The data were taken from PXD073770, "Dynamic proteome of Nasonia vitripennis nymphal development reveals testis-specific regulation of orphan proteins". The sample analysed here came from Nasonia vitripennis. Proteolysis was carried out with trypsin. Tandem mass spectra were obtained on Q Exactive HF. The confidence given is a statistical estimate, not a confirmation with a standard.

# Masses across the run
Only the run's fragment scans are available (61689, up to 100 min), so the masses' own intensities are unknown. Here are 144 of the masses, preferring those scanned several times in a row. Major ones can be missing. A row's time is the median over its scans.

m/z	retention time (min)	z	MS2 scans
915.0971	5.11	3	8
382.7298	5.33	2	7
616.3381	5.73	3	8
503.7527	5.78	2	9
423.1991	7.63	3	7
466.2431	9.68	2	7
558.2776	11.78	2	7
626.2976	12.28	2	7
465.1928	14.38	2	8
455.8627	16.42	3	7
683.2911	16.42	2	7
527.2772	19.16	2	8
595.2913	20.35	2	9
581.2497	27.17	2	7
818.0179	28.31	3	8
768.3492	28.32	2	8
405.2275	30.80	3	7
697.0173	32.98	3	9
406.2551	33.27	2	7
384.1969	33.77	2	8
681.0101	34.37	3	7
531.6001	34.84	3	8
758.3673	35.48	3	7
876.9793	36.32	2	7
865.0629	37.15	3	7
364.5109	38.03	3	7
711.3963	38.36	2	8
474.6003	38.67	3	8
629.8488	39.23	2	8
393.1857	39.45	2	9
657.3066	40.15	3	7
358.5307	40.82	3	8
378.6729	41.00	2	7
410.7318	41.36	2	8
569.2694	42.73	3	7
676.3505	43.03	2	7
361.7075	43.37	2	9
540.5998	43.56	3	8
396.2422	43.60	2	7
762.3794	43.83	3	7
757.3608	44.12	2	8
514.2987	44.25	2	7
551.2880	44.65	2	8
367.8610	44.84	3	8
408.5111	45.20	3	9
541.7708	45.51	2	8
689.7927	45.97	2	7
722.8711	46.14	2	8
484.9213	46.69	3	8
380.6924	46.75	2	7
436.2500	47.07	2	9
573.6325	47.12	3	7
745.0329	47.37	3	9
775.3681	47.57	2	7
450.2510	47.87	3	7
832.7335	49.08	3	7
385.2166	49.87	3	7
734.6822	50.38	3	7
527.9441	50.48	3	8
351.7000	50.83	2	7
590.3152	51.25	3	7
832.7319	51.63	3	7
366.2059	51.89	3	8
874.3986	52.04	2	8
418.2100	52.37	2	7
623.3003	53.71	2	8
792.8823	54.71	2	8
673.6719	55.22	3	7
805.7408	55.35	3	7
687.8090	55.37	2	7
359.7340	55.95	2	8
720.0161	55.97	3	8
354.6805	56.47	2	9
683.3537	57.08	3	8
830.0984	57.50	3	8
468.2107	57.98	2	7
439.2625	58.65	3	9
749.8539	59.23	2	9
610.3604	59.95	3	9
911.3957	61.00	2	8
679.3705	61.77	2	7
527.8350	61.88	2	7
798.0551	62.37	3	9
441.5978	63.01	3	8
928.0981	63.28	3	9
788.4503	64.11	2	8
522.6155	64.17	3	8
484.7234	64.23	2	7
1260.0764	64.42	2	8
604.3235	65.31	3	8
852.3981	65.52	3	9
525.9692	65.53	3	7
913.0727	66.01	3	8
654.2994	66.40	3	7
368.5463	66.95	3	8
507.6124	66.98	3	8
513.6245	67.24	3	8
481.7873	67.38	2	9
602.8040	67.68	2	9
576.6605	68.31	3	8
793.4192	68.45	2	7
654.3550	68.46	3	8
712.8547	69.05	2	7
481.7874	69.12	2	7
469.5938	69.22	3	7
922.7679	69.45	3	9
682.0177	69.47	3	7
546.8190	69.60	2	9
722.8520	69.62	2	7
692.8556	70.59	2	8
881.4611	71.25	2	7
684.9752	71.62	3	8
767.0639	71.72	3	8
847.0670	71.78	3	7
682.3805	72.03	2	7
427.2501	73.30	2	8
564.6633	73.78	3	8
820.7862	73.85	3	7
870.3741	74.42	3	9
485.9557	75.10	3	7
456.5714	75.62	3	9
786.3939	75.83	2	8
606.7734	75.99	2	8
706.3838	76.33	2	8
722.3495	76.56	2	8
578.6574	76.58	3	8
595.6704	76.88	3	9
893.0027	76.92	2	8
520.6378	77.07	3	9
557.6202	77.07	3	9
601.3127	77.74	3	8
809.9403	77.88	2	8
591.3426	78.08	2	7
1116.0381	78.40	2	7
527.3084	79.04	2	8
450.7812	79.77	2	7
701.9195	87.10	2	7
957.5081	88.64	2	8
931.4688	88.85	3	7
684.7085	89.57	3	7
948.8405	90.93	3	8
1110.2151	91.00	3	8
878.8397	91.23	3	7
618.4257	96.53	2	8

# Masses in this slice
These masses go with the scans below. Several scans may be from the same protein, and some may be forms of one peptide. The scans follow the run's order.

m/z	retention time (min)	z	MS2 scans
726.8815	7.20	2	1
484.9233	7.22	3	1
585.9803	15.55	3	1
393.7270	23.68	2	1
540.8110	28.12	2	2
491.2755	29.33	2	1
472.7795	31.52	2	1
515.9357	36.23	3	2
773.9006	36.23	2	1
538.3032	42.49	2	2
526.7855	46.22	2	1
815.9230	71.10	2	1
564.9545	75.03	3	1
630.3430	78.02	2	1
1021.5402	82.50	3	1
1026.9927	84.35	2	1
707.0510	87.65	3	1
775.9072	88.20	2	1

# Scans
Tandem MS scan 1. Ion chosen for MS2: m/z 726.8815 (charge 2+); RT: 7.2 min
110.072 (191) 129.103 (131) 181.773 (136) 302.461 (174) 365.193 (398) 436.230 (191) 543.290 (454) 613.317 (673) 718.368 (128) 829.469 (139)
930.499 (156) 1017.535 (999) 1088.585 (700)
Candidate peptides: {"LNHASTTGKPAAER": "fairly confident, 90%"}
Annotated peaks: 543.29 (y5), 930.50 (y9), 1017.54 (y10), 1088.59 (y11), 613.32 (y12++), 365.19 (b3), 436.23 (b4), 718.37 (parent-NH3++), 110.07 (imm(H))

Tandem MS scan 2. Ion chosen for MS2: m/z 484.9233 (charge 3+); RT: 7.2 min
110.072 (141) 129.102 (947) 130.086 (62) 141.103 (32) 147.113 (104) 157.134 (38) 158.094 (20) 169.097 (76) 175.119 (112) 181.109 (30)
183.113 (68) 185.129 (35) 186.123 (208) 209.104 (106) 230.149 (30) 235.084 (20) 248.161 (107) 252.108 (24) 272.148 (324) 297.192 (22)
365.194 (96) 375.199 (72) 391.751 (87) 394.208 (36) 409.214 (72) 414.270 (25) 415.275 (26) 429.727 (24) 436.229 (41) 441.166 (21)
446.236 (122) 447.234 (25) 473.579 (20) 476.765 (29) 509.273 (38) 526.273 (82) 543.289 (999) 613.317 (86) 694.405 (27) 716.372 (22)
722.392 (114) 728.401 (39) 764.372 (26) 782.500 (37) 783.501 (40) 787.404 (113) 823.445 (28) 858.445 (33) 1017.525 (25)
The same neutral mass as scan 1, in a different charge state and at about the same time. Recurring here: scan 1's b3, b4, y5, y10 and y12++.
Candidate peptides: {"LNHASTTGKPAAER": "confident, 99%"}
Annotated peaks: 175.12 (y1), 375.20 (y3), 446.24 (y4), 543.29 (y5), 272.15 (y5++), 728.40 (y7), 1017.53 (y10), 509.27 (y10++), 613.32 (y12++), 409.21 (y12+++), 365.19 (b3), 436.23 (b4), 158.09 (y1-NH3), 764.37 (b8-H2O), 447.23 (b9-NH3++), 141.10 (int(PA-CO)), 169.10 (int(PA)), 181.11 (int(HA-CO)), 186.12 (int(GK)), 209.10 (int(HA)), 252.11 (int(NH)), 297.19 (int(KPA)), 110.07 (imm(H))

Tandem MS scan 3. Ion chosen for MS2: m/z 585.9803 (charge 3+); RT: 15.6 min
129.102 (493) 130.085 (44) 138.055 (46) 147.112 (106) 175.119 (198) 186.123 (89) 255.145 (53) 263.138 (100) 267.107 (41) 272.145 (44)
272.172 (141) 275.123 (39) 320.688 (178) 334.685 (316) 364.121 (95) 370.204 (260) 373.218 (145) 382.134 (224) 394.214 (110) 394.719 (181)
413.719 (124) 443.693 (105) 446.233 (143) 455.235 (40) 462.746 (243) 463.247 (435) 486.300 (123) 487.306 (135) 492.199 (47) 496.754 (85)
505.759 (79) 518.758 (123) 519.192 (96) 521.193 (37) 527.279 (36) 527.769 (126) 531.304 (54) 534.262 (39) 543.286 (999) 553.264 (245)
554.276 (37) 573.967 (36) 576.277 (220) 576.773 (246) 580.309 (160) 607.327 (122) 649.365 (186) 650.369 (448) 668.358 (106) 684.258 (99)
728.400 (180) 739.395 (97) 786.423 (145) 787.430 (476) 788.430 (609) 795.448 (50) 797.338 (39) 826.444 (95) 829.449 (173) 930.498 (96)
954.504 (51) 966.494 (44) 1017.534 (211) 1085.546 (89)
Relative to scan 1, this peptide measures about 303.17 Da heavier. The peaks in common include scan 1's y5, y9 and y10. Moved by the same mass: scan 1's b3 to 668.36 (b5 here), b4 to 739.40 (b6 here).
Candidate peptides: {"FRLNHASTTGKPAAER": "confident, 99%"}
Annotated peaks: 175.12 (y1), 446.23 (y4), 543.29 (y5), 272.15 (y5++), 728.40 (y7), 829.45 (y8), 930.50 (y9), 1017.53 (y10), 531.30 (b4), 668.36 (b5), 334.69 (b5++), 739.40 (b6), 370.20 (b6++), 826.44 (b7), 413.72 (b7++), 1085.55 (b10), 607.33 (b11++), 263.14 (y5-H2O++), 455.24 (b8-H2O++), 505.76 (b9-H2O++), 580.31 (parent-NH3+++)

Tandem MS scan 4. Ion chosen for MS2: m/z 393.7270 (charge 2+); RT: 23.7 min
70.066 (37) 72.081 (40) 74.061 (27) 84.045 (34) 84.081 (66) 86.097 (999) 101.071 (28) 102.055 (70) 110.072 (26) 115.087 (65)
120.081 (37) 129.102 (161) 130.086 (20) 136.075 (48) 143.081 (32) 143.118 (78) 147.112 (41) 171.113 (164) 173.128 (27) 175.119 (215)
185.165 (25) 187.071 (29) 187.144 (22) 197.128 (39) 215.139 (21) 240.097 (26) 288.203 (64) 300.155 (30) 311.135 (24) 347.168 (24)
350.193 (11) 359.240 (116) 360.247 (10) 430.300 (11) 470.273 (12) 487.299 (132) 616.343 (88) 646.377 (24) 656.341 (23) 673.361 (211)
Candidate peptides: {"LGEQALR": "confident, 99%"}
Annotated peaks: 175.12 (y1), 288.20 (y2), 359.24 (y3), 487.30 (y4), 616.34 (y5), 673.36 (y6), 171.11 (b2), 300.16 (b3), 470.27 (y4-NH3), 656.34 (y6-NH3), 143.12 (a2), 187.07 (int(GE)), 84.05 (imm(E-H2O)), 86.10 (imm(L/I)), 101.07 (imm(Q)), 102.06 (imm(E))

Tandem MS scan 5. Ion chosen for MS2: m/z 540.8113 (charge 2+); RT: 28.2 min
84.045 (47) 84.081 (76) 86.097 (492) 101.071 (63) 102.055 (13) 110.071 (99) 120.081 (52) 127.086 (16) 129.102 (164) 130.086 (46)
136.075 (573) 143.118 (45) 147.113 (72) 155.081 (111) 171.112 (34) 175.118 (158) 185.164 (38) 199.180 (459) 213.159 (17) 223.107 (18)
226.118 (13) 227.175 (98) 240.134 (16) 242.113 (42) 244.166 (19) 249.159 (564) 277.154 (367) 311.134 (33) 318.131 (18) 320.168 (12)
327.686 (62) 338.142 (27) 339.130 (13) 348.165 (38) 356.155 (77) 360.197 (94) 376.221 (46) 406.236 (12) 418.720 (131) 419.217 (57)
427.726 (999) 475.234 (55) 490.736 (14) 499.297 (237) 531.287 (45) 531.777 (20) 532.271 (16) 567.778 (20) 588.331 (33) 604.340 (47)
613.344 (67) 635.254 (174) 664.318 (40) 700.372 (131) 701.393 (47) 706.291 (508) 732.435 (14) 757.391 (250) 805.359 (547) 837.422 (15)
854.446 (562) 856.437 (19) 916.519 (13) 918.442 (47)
Candidate peptides: {"IIPGSNPQVR": "confident, 99%"}
Annotated peaks: 175.12 (y1), 499.30 (y4), 613.34 (y5), 700.37 (y6), 757.39 (y7), 854.45 (y8), 427.73 (y8++), 227.18 (b2), 837.42 (y8-NH3), 418.72 (y8-H2O++), 419.22 (y8-NH3++), 199.18 (a2), 127.09 (int(PG-CO)), 155.08 (int(PG)), 226.12 (int(PQ)), 242.11 (int(PGS)), 356.16 (int(PGSN)), 84.05 (imm(Q-NH3)), 86.10 (imm(L/I)), 101.07 (imm(Q))
Probable co-eluting peptide: YLVAC[+57.0215]DANR/2 at m/z 541.26, with 277.15 (b2), 360.20 (y3), 376.22 (b3), 635.25 (y5), 706.29 (y6), 805.36 (y7), 918.44 (y8)

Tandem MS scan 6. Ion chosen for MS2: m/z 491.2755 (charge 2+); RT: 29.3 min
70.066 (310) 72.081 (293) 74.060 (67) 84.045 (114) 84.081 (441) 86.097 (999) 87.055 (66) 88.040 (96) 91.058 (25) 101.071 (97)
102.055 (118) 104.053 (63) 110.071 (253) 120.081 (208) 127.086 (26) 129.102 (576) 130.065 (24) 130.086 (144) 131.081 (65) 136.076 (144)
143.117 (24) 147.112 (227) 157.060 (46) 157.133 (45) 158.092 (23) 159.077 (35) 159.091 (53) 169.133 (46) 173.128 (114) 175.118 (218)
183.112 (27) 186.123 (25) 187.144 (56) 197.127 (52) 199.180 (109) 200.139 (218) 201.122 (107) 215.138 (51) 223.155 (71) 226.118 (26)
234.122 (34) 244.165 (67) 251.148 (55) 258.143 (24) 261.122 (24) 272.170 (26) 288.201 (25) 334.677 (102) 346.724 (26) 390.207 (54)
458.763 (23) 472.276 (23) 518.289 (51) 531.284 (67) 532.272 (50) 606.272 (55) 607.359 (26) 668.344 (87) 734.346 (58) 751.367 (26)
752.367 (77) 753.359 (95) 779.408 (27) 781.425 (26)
Candidate peptides: {"SLIHELNR": "fairly confident, 95%"}
Annotated peaks: 175.12 (y1), 531.28 (y4), 668.34 (y5), 334.68 (y5++), 781.43 (y6), 201.12 (b2), 158.09 (y1-NH3), 183.11 (b2-H2O), 173.13 (a2), 84.05 (imm(E-H2O)), 86.10 (imm(L/I)), 87.06 (imm(N)), 102.06 (imm(E)), 110.07 (imm(H))

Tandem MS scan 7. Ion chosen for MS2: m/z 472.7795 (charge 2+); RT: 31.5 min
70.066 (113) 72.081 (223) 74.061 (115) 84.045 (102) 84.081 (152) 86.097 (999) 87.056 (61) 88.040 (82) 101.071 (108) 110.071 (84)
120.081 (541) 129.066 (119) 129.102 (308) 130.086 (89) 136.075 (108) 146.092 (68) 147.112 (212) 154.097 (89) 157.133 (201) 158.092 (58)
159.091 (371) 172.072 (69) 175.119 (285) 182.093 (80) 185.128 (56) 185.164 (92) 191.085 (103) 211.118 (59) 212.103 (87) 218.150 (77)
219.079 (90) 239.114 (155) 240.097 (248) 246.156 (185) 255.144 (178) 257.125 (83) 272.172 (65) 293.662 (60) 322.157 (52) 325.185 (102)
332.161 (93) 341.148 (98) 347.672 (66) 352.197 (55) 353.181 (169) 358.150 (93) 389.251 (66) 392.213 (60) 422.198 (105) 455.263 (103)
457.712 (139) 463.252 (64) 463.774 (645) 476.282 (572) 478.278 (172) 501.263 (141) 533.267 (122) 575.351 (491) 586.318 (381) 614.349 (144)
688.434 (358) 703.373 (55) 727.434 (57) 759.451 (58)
Candidate peptides: {"QQIVSTLR": "confident, 99%"}
Annotated peaks: 175.12 (y1), 389.25 (y3), 476.28 (y4), 575.35 (y5), 688.43 (y6), 257.13 (b2), 158.09 (y1-NH3), 239.11 (b2-H2O), 240.10 (b2-NH3), 352.20 (b3-H2O), 353.18 (b3-NH3), 101.07 (a1), 463.77 (parent-H2O++), 72.08 (imm(V)), 74.06 (imm(T)), 84.05 (imm(Q-NH3)), 86.10 (imm(L/I))
Probable co-eluting peptide: M[+15.9949]ALLGPEAK/2 at m/z 473.26, with 147.11 (y1), 218.15 (y2), 219.08 (b2), 332.16 (b3), 501.26 (y5), 614.35 (y6), 727.43 (y7)

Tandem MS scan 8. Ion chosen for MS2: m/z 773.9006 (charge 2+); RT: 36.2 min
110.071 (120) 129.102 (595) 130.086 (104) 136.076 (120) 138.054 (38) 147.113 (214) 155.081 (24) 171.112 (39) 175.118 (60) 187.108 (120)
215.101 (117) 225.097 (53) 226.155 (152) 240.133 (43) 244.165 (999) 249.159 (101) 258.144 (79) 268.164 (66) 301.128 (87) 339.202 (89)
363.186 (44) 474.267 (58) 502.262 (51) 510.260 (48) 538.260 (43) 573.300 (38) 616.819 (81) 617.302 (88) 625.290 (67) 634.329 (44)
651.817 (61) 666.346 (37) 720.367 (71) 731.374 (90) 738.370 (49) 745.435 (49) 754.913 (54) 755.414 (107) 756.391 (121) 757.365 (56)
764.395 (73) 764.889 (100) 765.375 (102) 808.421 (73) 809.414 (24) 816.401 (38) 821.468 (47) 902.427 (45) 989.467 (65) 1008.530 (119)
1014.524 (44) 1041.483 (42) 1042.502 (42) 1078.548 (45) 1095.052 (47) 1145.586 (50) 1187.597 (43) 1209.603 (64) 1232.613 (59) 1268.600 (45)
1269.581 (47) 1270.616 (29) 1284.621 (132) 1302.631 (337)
Candidate peptides: {"DVVSHSISSFKDPK isolated at M+1": "confident, 99%"}
Annotated peaks: 147.11 (y1), 244.17 (y2), 808.42 (y7), 1008.53 (y9), 1145.59 (y10), 573.30 (y10++), 1232.61 (y11), 616.82 (y11++), 666.35 (y12++), 215.10 (b2), 538.26 (b5), 625.29 (b6), 738.37 (b7), 1187.60 (b11), 1302.63 (b12), 651.82 (b12++), 129.10 (y1-H2O), 130.09 (y1-NH3), 226.16 (y2-H2O), 720.37 (b7-H2O), 1041.48 (b10-H2O), 1284.62 (b12-H2O), 187.11 (a2), 764.40 (parent-H2O++), 764.89 (parent-NH3++), 225.10 (int(SH)), 110.07 (imm(H))

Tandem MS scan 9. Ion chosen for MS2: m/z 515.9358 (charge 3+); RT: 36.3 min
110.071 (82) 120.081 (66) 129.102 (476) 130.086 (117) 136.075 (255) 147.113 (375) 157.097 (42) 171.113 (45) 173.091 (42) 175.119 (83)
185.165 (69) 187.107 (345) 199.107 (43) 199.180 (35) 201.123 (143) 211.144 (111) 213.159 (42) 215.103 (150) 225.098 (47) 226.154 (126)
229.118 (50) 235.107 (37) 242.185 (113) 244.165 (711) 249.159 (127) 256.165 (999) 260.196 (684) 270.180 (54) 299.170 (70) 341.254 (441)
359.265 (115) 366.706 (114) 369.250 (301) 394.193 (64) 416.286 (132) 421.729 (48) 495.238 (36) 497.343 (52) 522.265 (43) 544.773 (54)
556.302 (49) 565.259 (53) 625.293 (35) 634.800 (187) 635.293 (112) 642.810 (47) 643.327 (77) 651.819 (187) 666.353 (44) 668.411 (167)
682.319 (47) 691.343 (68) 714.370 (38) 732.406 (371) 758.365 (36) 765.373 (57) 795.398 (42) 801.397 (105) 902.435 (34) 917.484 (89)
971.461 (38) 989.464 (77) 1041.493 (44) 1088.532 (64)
Candidate peptides: {"DVVSHSISSFKDPK": "fairly confident, 90%"}
Annotated peaks: 147.11 (y1), 244.17 (y2), 666.35 (y12++), 215.10 (b2), 625.29 (b6), 651.82 (b12++), 129.10 (y1-H2O), 130.09 (y1-NH3), 226.15 (y2-H2O), 1041.49 (b10-H2O), 642.81 (b12-H2O++), 691.34 (b13-H2O++), 187.11 (a2), 110.07 (imm(H)), 120.08 (imm(F))

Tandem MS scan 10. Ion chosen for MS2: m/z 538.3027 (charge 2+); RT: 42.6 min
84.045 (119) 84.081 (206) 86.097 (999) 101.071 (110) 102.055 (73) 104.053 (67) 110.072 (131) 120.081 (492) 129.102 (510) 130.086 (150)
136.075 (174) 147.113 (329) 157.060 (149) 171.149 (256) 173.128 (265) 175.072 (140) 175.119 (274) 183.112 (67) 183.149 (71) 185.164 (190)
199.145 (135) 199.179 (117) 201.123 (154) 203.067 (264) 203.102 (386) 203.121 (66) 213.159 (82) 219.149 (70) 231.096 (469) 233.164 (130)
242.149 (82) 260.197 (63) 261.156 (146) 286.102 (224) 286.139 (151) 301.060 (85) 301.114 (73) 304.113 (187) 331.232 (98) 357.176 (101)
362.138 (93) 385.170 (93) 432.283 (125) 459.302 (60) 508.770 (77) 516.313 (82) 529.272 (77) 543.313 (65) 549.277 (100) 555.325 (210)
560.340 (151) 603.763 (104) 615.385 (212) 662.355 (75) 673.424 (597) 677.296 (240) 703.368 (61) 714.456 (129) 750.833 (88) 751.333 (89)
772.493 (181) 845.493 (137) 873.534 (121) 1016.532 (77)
Candidate peptides: {"SDTVLQTAIK": "confident, 99%"}
Annotated peaks: 147.11 (y1), 260.20 (y2), 331.23 (y3), 432.28 (y4), 560.34 (y5), 673.42 (y6), 772.49 (y7), 873.53 (y8), 203.07 (b2), 304.11 (b3), 129.10 (y1-H2O), 130.09 (y1-NH3), 543.31 (y5-NH3), 286.10 (b3-H2O), 385.17 (b4-H2O), 175.07 (a2), 84.05 (imm(Q-NH3)), 84.08 (imm(K-NH3)), 86.10 (imm(L/I)), 101.07 (imm(Q))

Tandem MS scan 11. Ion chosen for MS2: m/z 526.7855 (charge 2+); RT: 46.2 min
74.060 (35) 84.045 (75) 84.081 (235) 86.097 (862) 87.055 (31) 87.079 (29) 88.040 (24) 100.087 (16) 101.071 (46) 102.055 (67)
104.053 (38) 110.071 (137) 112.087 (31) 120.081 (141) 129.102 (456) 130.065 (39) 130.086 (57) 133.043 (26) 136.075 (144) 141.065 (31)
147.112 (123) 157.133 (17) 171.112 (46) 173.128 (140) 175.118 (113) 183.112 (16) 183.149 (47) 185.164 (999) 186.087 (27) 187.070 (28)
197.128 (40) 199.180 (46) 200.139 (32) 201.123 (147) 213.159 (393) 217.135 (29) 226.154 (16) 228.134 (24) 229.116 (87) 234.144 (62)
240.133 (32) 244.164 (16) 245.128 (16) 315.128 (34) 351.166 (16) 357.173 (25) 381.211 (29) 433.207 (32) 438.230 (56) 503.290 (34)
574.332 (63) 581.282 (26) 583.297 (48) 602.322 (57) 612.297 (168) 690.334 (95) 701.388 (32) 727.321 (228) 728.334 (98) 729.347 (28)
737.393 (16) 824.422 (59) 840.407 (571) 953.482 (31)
Candidate peptides: {"VILDSSGFSK": "confident, 99%"}
Annotated peaks: 147.11 (y1), 234.14 (y2), 381.21 (y3), 438.23 (y4), 612.30 (y6), 727.32 (y7), 840.41 (y8), 953.48 (y9), 213.16 (b2), 129.10 (y1-H2O), 130.09 (y1-NH3), 185.16 (a2), 201.12 (int(LD-CO)), 229.12 (int(LD)), 84.08 (imm(K-NH3)), 86.10 (imm(L/I)), 88.04 (imm(D)), 120.08 (imm(F))

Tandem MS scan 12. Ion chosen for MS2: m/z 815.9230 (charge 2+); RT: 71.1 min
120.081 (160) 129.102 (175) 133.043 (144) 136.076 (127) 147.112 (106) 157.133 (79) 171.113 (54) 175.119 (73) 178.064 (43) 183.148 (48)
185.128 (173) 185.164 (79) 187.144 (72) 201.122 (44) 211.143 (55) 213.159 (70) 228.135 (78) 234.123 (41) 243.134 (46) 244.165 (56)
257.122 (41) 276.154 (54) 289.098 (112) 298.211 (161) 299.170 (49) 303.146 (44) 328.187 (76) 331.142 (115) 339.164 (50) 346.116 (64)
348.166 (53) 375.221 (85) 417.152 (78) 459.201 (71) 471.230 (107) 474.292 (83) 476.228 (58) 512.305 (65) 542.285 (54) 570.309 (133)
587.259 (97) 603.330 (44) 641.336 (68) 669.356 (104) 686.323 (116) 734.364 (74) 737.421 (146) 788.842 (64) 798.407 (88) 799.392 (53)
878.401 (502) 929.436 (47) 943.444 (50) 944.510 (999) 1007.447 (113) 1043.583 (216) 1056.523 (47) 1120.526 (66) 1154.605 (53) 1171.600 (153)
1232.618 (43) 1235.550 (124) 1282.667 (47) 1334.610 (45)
Candidate peptides: {"LGC[+57.0215]QQVPLMEVVEK isolated at M+1": "confident, 99%"}
Annotated peaks: 147.11 (y1), 276.15 (y2), 375.22 (y3), 474.29 (y4), 603.33 (y5), 734.36 (y6), 944.51 (y8), 1043.58 (y9), 171.11 (b2), 331.14 (b3), 459.20 (b4), 587.26 (b5), 686.32 (b6), 129.10 (y1-H2O), 1154.61 (y10-NH3), 1282.67 (y11-NH3), 641.34 (y11-H2O++), 303.15 (a3), 328.19 (int(EVV)), 346.12 (int(GC[+57.0215]Q)), 417.15 (int(C[+57.0215]QQ)), 133.04 (imm(C(cam)))

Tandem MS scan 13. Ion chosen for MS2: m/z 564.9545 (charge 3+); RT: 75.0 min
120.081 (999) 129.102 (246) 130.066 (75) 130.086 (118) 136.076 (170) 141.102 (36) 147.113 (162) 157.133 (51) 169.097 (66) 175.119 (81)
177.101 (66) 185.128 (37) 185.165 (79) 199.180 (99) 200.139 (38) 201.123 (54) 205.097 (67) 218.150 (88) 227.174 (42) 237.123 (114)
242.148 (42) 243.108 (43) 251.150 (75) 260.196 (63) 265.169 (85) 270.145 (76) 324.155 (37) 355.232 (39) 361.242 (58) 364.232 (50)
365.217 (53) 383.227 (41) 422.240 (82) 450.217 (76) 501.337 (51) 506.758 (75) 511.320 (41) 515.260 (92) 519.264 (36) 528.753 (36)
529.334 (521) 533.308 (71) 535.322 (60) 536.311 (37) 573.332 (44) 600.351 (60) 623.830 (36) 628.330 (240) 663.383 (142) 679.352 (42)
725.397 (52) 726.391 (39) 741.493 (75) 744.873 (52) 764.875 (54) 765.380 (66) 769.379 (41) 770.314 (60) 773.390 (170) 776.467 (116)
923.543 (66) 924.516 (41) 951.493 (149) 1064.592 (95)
Candidate peptides: {"FGNQADHFLGALGFAK": "confident, 99%"}
Annotated peaks: 147.11 (y1), 218.15 (y2), 365.22 (y3), 422.24 (y4), 535.32 (y5), 663.38 (y7), 776.47 (y8), 923.54 (y9), 623.83 (y12++), 744.87 (y14++), 773.39 (y15++), 205.10 (b2), 770.31 (b7), 129.10 (y1-H2O), 130.09 (y1-NH3), 200.14 (y2-H2O), 201.12 (y2-NH3), 679.35 (y13-NH3++), 764.88 (b15-H2O++), 177.10 (a2), 157.13 (int(AL-CO)), 185.13 (int(AL)), 242.15 (int(LGA)), 243.11 (int(NQ)), 355.23 (int(LGAL)), 120.08 (imm(F)), 765.38 (b15-H2O++ 13C)
Probable co-eluting peptide: TYLHLPPEIVPATLK/3 at m/z 564.66, with 260.20 (y2), 361.24 (y3), 515.26 (b4), 529.33 (y5), 725.40 (b6), 951.49 (b8)

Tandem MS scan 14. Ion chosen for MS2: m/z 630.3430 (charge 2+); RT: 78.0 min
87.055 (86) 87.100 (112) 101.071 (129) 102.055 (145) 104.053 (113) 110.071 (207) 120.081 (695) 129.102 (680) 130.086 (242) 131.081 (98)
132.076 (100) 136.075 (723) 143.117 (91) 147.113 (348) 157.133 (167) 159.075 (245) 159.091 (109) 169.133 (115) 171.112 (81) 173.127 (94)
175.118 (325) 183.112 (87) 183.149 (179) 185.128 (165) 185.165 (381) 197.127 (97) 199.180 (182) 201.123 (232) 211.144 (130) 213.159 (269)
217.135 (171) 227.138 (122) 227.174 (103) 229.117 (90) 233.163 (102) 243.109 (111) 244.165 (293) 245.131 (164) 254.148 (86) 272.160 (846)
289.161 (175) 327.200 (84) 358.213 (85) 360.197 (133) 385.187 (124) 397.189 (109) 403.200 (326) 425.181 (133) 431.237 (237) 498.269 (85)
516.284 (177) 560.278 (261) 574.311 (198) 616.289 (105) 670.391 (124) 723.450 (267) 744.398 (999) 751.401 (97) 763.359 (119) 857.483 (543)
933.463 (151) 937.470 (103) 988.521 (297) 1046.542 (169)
Candidate peptides: {"SALMILAEAAGGR": "confident, 99%"}
Annotated peaks: 175.12 (y1), 289.16 (y3), 360.20 (y4), 431.24 (y5), 560.28 (y6), 744.40 (y8), 857.48 (y9), 988.52 (y10), 159.08 (b2), 272.16 (b3), 403.20 (b4), 516.28 (b5), 254.15 (b3-H2O), 385.19 (b4-H2O), 498.27 (b5-H2O), 131.08 (a2), 244.17 (a3), 358.21 (int(LMI)), 102.06 (imm(E)), 104.05 (imm(M))
Probable co-eluting peptide: IVLGLFGEDAPK/2 at m/z 629.86, with 147.11 (y1), 213.16 (b2), 616.29 (y6), 763.36 (y7), 933.46 (y9), 1046.54 (y10)

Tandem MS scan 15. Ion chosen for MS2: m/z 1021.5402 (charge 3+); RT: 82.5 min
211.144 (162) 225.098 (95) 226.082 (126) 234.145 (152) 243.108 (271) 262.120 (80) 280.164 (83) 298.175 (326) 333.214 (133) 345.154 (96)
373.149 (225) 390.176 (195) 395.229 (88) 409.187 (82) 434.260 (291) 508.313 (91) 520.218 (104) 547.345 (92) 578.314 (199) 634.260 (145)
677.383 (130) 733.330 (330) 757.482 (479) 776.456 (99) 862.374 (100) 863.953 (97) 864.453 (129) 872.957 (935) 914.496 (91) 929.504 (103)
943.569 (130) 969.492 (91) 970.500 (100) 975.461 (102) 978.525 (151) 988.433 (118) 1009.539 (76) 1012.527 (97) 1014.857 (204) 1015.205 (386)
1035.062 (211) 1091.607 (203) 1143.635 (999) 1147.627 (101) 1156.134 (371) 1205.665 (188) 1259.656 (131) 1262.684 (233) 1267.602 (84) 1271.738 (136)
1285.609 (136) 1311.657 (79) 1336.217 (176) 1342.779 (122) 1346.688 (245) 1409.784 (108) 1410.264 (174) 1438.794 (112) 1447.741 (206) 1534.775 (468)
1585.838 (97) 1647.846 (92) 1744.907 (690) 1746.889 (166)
Candidate peptides: {"QNFFNVELLQELNEAKPGNVVVGTSSVK isolated at M+2": "confident, 98%"}
Annotated peaks: 333.21 (y3), 578.31 (y6), 677.38 (y7), 776.46 (y8), 1143.64 (y12), 1271.74 (y13), 1342.78 (y14), 1585.84 (y16), 914.50 (y18++), 978.53 (y19++), 1035.06 (y20++), 1091.61 (y21++), 1156.13 (y22++), 1205.67 (y23++), 1262.68 (y24++), 1336.22 (y25++), 243.11 (b2), 390.18 (b3), 1147.63 (y22-NH3++), 225.10 (b2-H2O), 226.08 (b2-NH3), 373.15 (b3-NH3), 520.22 (b4-NH3), 634.26 (b5-NH3), 733.33 (b6-NH3), 862.37 (b7-NH3), 975.46 (b8-NH3), 1014.86 (parent-H2O+++), 1015.21 (parent-NH3+++), 262.12 (int(NF)), 409.19 (int(NFF))

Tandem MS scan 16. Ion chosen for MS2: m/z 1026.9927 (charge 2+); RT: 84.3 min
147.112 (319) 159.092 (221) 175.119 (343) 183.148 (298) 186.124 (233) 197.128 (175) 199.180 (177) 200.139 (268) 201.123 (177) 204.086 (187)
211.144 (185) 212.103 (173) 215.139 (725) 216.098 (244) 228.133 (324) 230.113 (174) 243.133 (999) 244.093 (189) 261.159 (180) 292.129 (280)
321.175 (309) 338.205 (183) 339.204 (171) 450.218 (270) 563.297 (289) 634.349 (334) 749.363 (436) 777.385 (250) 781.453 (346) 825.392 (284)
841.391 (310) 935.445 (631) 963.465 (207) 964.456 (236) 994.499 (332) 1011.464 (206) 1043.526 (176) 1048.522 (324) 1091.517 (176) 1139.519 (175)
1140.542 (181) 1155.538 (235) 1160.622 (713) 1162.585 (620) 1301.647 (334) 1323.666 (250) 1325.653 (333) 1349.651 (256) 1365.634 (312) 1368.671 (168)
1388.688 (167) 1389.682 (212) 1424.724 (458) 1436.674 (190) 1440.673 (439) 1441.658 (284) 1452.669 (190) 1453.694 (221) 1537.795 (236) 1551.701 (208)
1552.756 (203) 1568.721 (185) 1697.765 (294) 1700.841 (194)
Candidate peptides: {"EIIEQDYNLWDALESSK": "confident, 99%"}
Annotated peaks: 147.11 (y1), 321.18 (y3), 450.22 (y4), 563.30 (y5), 634.35 (y6), 749.36 (y7), 935.45 (y8), 1048.52 (y9), 1162.59 (y10), 1325.65 (y11), 1440.67 (y12), 1568.72 (y13), 1697.77 (y14), 243.13 (b2), 1551.70 (y13-NH3), 338.21 (b3-H2O), 215.14 (a2), 159.09 (imm(W))

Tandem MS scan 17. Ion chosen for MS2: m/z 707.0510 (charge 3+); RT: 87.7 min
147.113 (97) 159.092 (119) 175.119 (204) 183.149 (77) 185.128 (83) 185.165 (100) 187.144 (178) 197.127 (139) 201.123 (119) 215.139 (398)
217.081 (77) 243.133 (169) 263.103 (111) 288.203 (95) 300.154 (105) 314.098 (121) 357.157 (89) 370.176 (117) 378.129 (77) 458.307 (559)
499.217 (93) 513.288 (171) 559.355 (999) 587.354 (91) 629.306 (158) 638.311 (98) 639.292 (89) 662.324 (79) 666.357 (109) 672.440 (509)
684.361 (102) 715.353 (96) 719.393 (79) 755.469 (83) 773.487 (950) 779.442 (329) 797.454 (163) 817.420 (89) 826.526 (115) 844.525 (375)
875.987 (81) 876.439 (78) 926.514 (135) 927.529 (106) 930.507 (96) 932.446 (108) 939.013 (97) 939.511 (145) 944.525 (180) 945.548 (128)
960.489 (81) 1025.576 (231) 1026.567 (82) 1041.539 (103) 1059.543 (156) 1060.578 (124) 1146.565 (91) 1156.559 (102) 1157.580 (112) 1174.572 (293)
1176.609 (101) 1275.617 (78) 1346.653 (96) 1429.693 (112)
Candidate peptides: {"ELGIRDIFDDTATLTGILR": "confident, 99%"}
Annotated peaks: 175.12 (y1), 288.20 (y2), 458.31 (y4), 559.36 (y5), 672.44 (y6), 773.49 (y7), 844.53 (y8), 939.01 (y17++), 243.13 (b2), 300.15 (b3), 684.36 (b6), 797.45 (b7), 944.53 (b8), 1059.54 (b9), 1174.57 (b10), 1275.62 (b11), 638.31 (b11++), 1346.65 (b12), 755.47 (y7-H2O), 826.53 (y8-H2O), 930.51 (y17-NH3++), 666.36 (b6-H2O), 779.44 (b7-H2O), 926.51 (b8-H2O), 1041.54 (b9-H2O), 1156.56 (b10-H2O), 629.31 (b11-H2O++), 1429.69 (b13-H2O), 715.35 (b13-H2O++), 215.14 (a2), 217.08 (int(DT)), 263.10 (int(FD)), 378.13 (int(FDD)), 939.51 (y17++ 13C)

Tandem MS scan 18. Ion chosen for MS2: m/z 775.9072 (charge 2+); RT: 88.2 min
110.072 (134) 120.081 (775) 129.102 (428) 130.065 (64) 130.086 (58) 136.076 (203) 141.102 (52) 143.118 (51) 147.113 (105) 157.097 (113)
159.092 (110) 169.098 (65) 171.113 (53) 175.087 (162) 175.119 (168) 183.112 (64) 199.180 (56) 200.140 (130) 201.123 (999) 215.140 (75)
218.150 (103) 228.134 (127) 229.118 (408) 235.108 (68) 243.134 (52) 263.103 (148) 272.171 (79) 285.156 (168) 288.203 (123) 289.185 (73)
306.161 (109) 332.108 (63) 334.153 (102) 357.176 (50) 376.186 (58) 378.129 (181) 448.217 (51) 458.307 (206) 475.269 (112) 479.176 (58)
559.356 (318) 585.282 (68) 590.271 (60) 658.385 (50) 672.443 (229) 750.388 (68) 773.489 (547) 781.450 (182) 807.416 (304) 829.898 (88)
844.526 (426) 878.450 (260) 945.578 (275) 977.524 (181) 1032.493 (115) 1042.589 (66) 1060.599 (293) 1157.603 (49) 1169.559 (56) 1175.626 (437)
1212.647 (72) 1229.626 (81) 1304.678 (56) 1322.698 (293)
Compared with scan 17, this peptide measures about 568.33 Da lighter. The peaks in common include that scan's y1, y2, y4, y5, y6, y7 and y8. Moved by the same mass: scan 17's b7 to 229.12 (b2 here), b8 to 376.19 (b3 here).
Candidate peptides: {"DIFDDTATLTGILR": "confident, 99%"}
Annotated peaks: 175.12 (y1), 288.20 (y2), 458.31 (y4), 559.36 (y5), 672.44 (y6), 773.49 (y7), 844.53 (y8), 945.58 (y9), 1060.60 (y10), 1175.63 (y11), 1322.70 (y12), 229.12 (b2), 376.19 (b3), 1042.59 (y10-H2O), 1304.68 (y12-H2O), 201.12 (a2), 143.12 (int(GI-CO)), 171.11 (int(GI)), 215.14 (int(TL)), 235.11 (int(FD-CO)), 263.10 (int(FD)), 332.11 (int(DDT)), 378.13 (int(FDD)), 479.18 (int(FDDT)), 120.08 (imm(F))
Probable co-eluting peptide: GVQYLNEIKDSVVAGFQWAAK/3 at m/z 775.07, with 147.11 (y1), 157.10 (b2), 218.15 (y2), 285.16 (b3), 289.19 (y3), 448.22 (b4), 475.27 (y4), 807.42 (y7), 878.45 (y8), 977.52 (y9)

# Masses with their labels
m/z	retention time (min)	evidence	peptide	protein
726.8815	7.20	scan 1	LNHASTTGKPAAER	tRNA selenocysteine-associated protein 1 (A0A7M7G596)
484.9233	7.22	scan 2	LNHASTTGKPAAER	tRNA selenocysteine-associated protein 1 (A0A7M7G596)
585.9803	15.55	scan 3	FRLNHASTTGKPAAER	tRNA selenocysteine-associated protein 1 (A0A7M7G596)
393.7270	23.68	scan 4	LGEQALR	Serpin domain-containing protein (A0A7M7H4H3)
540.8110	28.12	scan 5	IIPGSNPQVR	tRNA selenocysteine-associated protein 1 (A0A7M7G596)
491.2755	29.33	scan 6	SLIHELNR	Translocon Sec61/SecY plug domain-containing protein (A0A7M7G0T8)
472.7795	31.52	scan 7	QQIVSTLR	Serpin domain-containing protein (A0A7M7H4H3)
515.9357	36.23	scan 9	DVVSHSISSFKDPK	Serpin domain-containing protein (A0A7M7H4H3)
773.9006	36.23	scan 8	DVVSHSISSFKDPK isolated at M+1	Serpin domain-containing protein (A0A7M7H4H3)
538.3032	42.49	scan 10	SDTVLQTAIK	Serpin domain-containing protein (A0A7M7H4H3)
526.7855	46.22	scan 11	VILDSSGFSK	tRNA selenocysteine-associated protein 1 (A0A7M7G596)
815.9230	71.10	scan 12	LGC[+57.0215]QQVPLMEVVEK isolated at M+1	Serpin domain-containing protein (A0A7M7H4H3)
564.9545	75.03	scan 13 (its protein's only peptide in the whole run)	FGNQADHFLGALGFAK	GDP-fucose protein O-fucosyltransferase 1 (A0A7M7GCJ9) (rests on one peptide)
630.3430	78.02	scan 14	SALMILAEAAGGR	Serpin domain-containing protein (A0A7M7H4H3)
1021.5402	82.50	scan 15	QNFFNVELLQELNEAKPGNVVVGTSSVK isolated at M+2	Serpin domain-containing protein (A0A7M7H4H3)
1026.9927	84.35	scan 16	EIIEQDYNLWDALESSK	tRNA selenocysteine-associated protein 1 (A0A7M7G596)
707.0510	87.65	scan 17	ELGIRDIFDDTATLTGILR	Serpin domain-containing protein (A0A7M7H4H3)
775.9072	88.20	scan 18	DIFDDTATLTGILR	Serpin domain-containing protein (A0A7M7H4H3)

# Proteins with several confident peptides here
- Scans 1, 2, 3, 5, 11 and 16: 5 peptides of tRNA selenocysteine-associated protein 1 (100113884, A0A7M7G596). These scans cover residues 74-99, 133-142 and 267-283 of its 294 residues.
- Scans 4, 7, 8, 9, 10, 12, 14, 15, 17 and 18: 9 peptides of Serpin domain-containing protein (A0A7M7H4H3). These scans cover residues 319-337, 453-493, 496-503, 513-536, 634-647 and 680-686 of its 826 residues.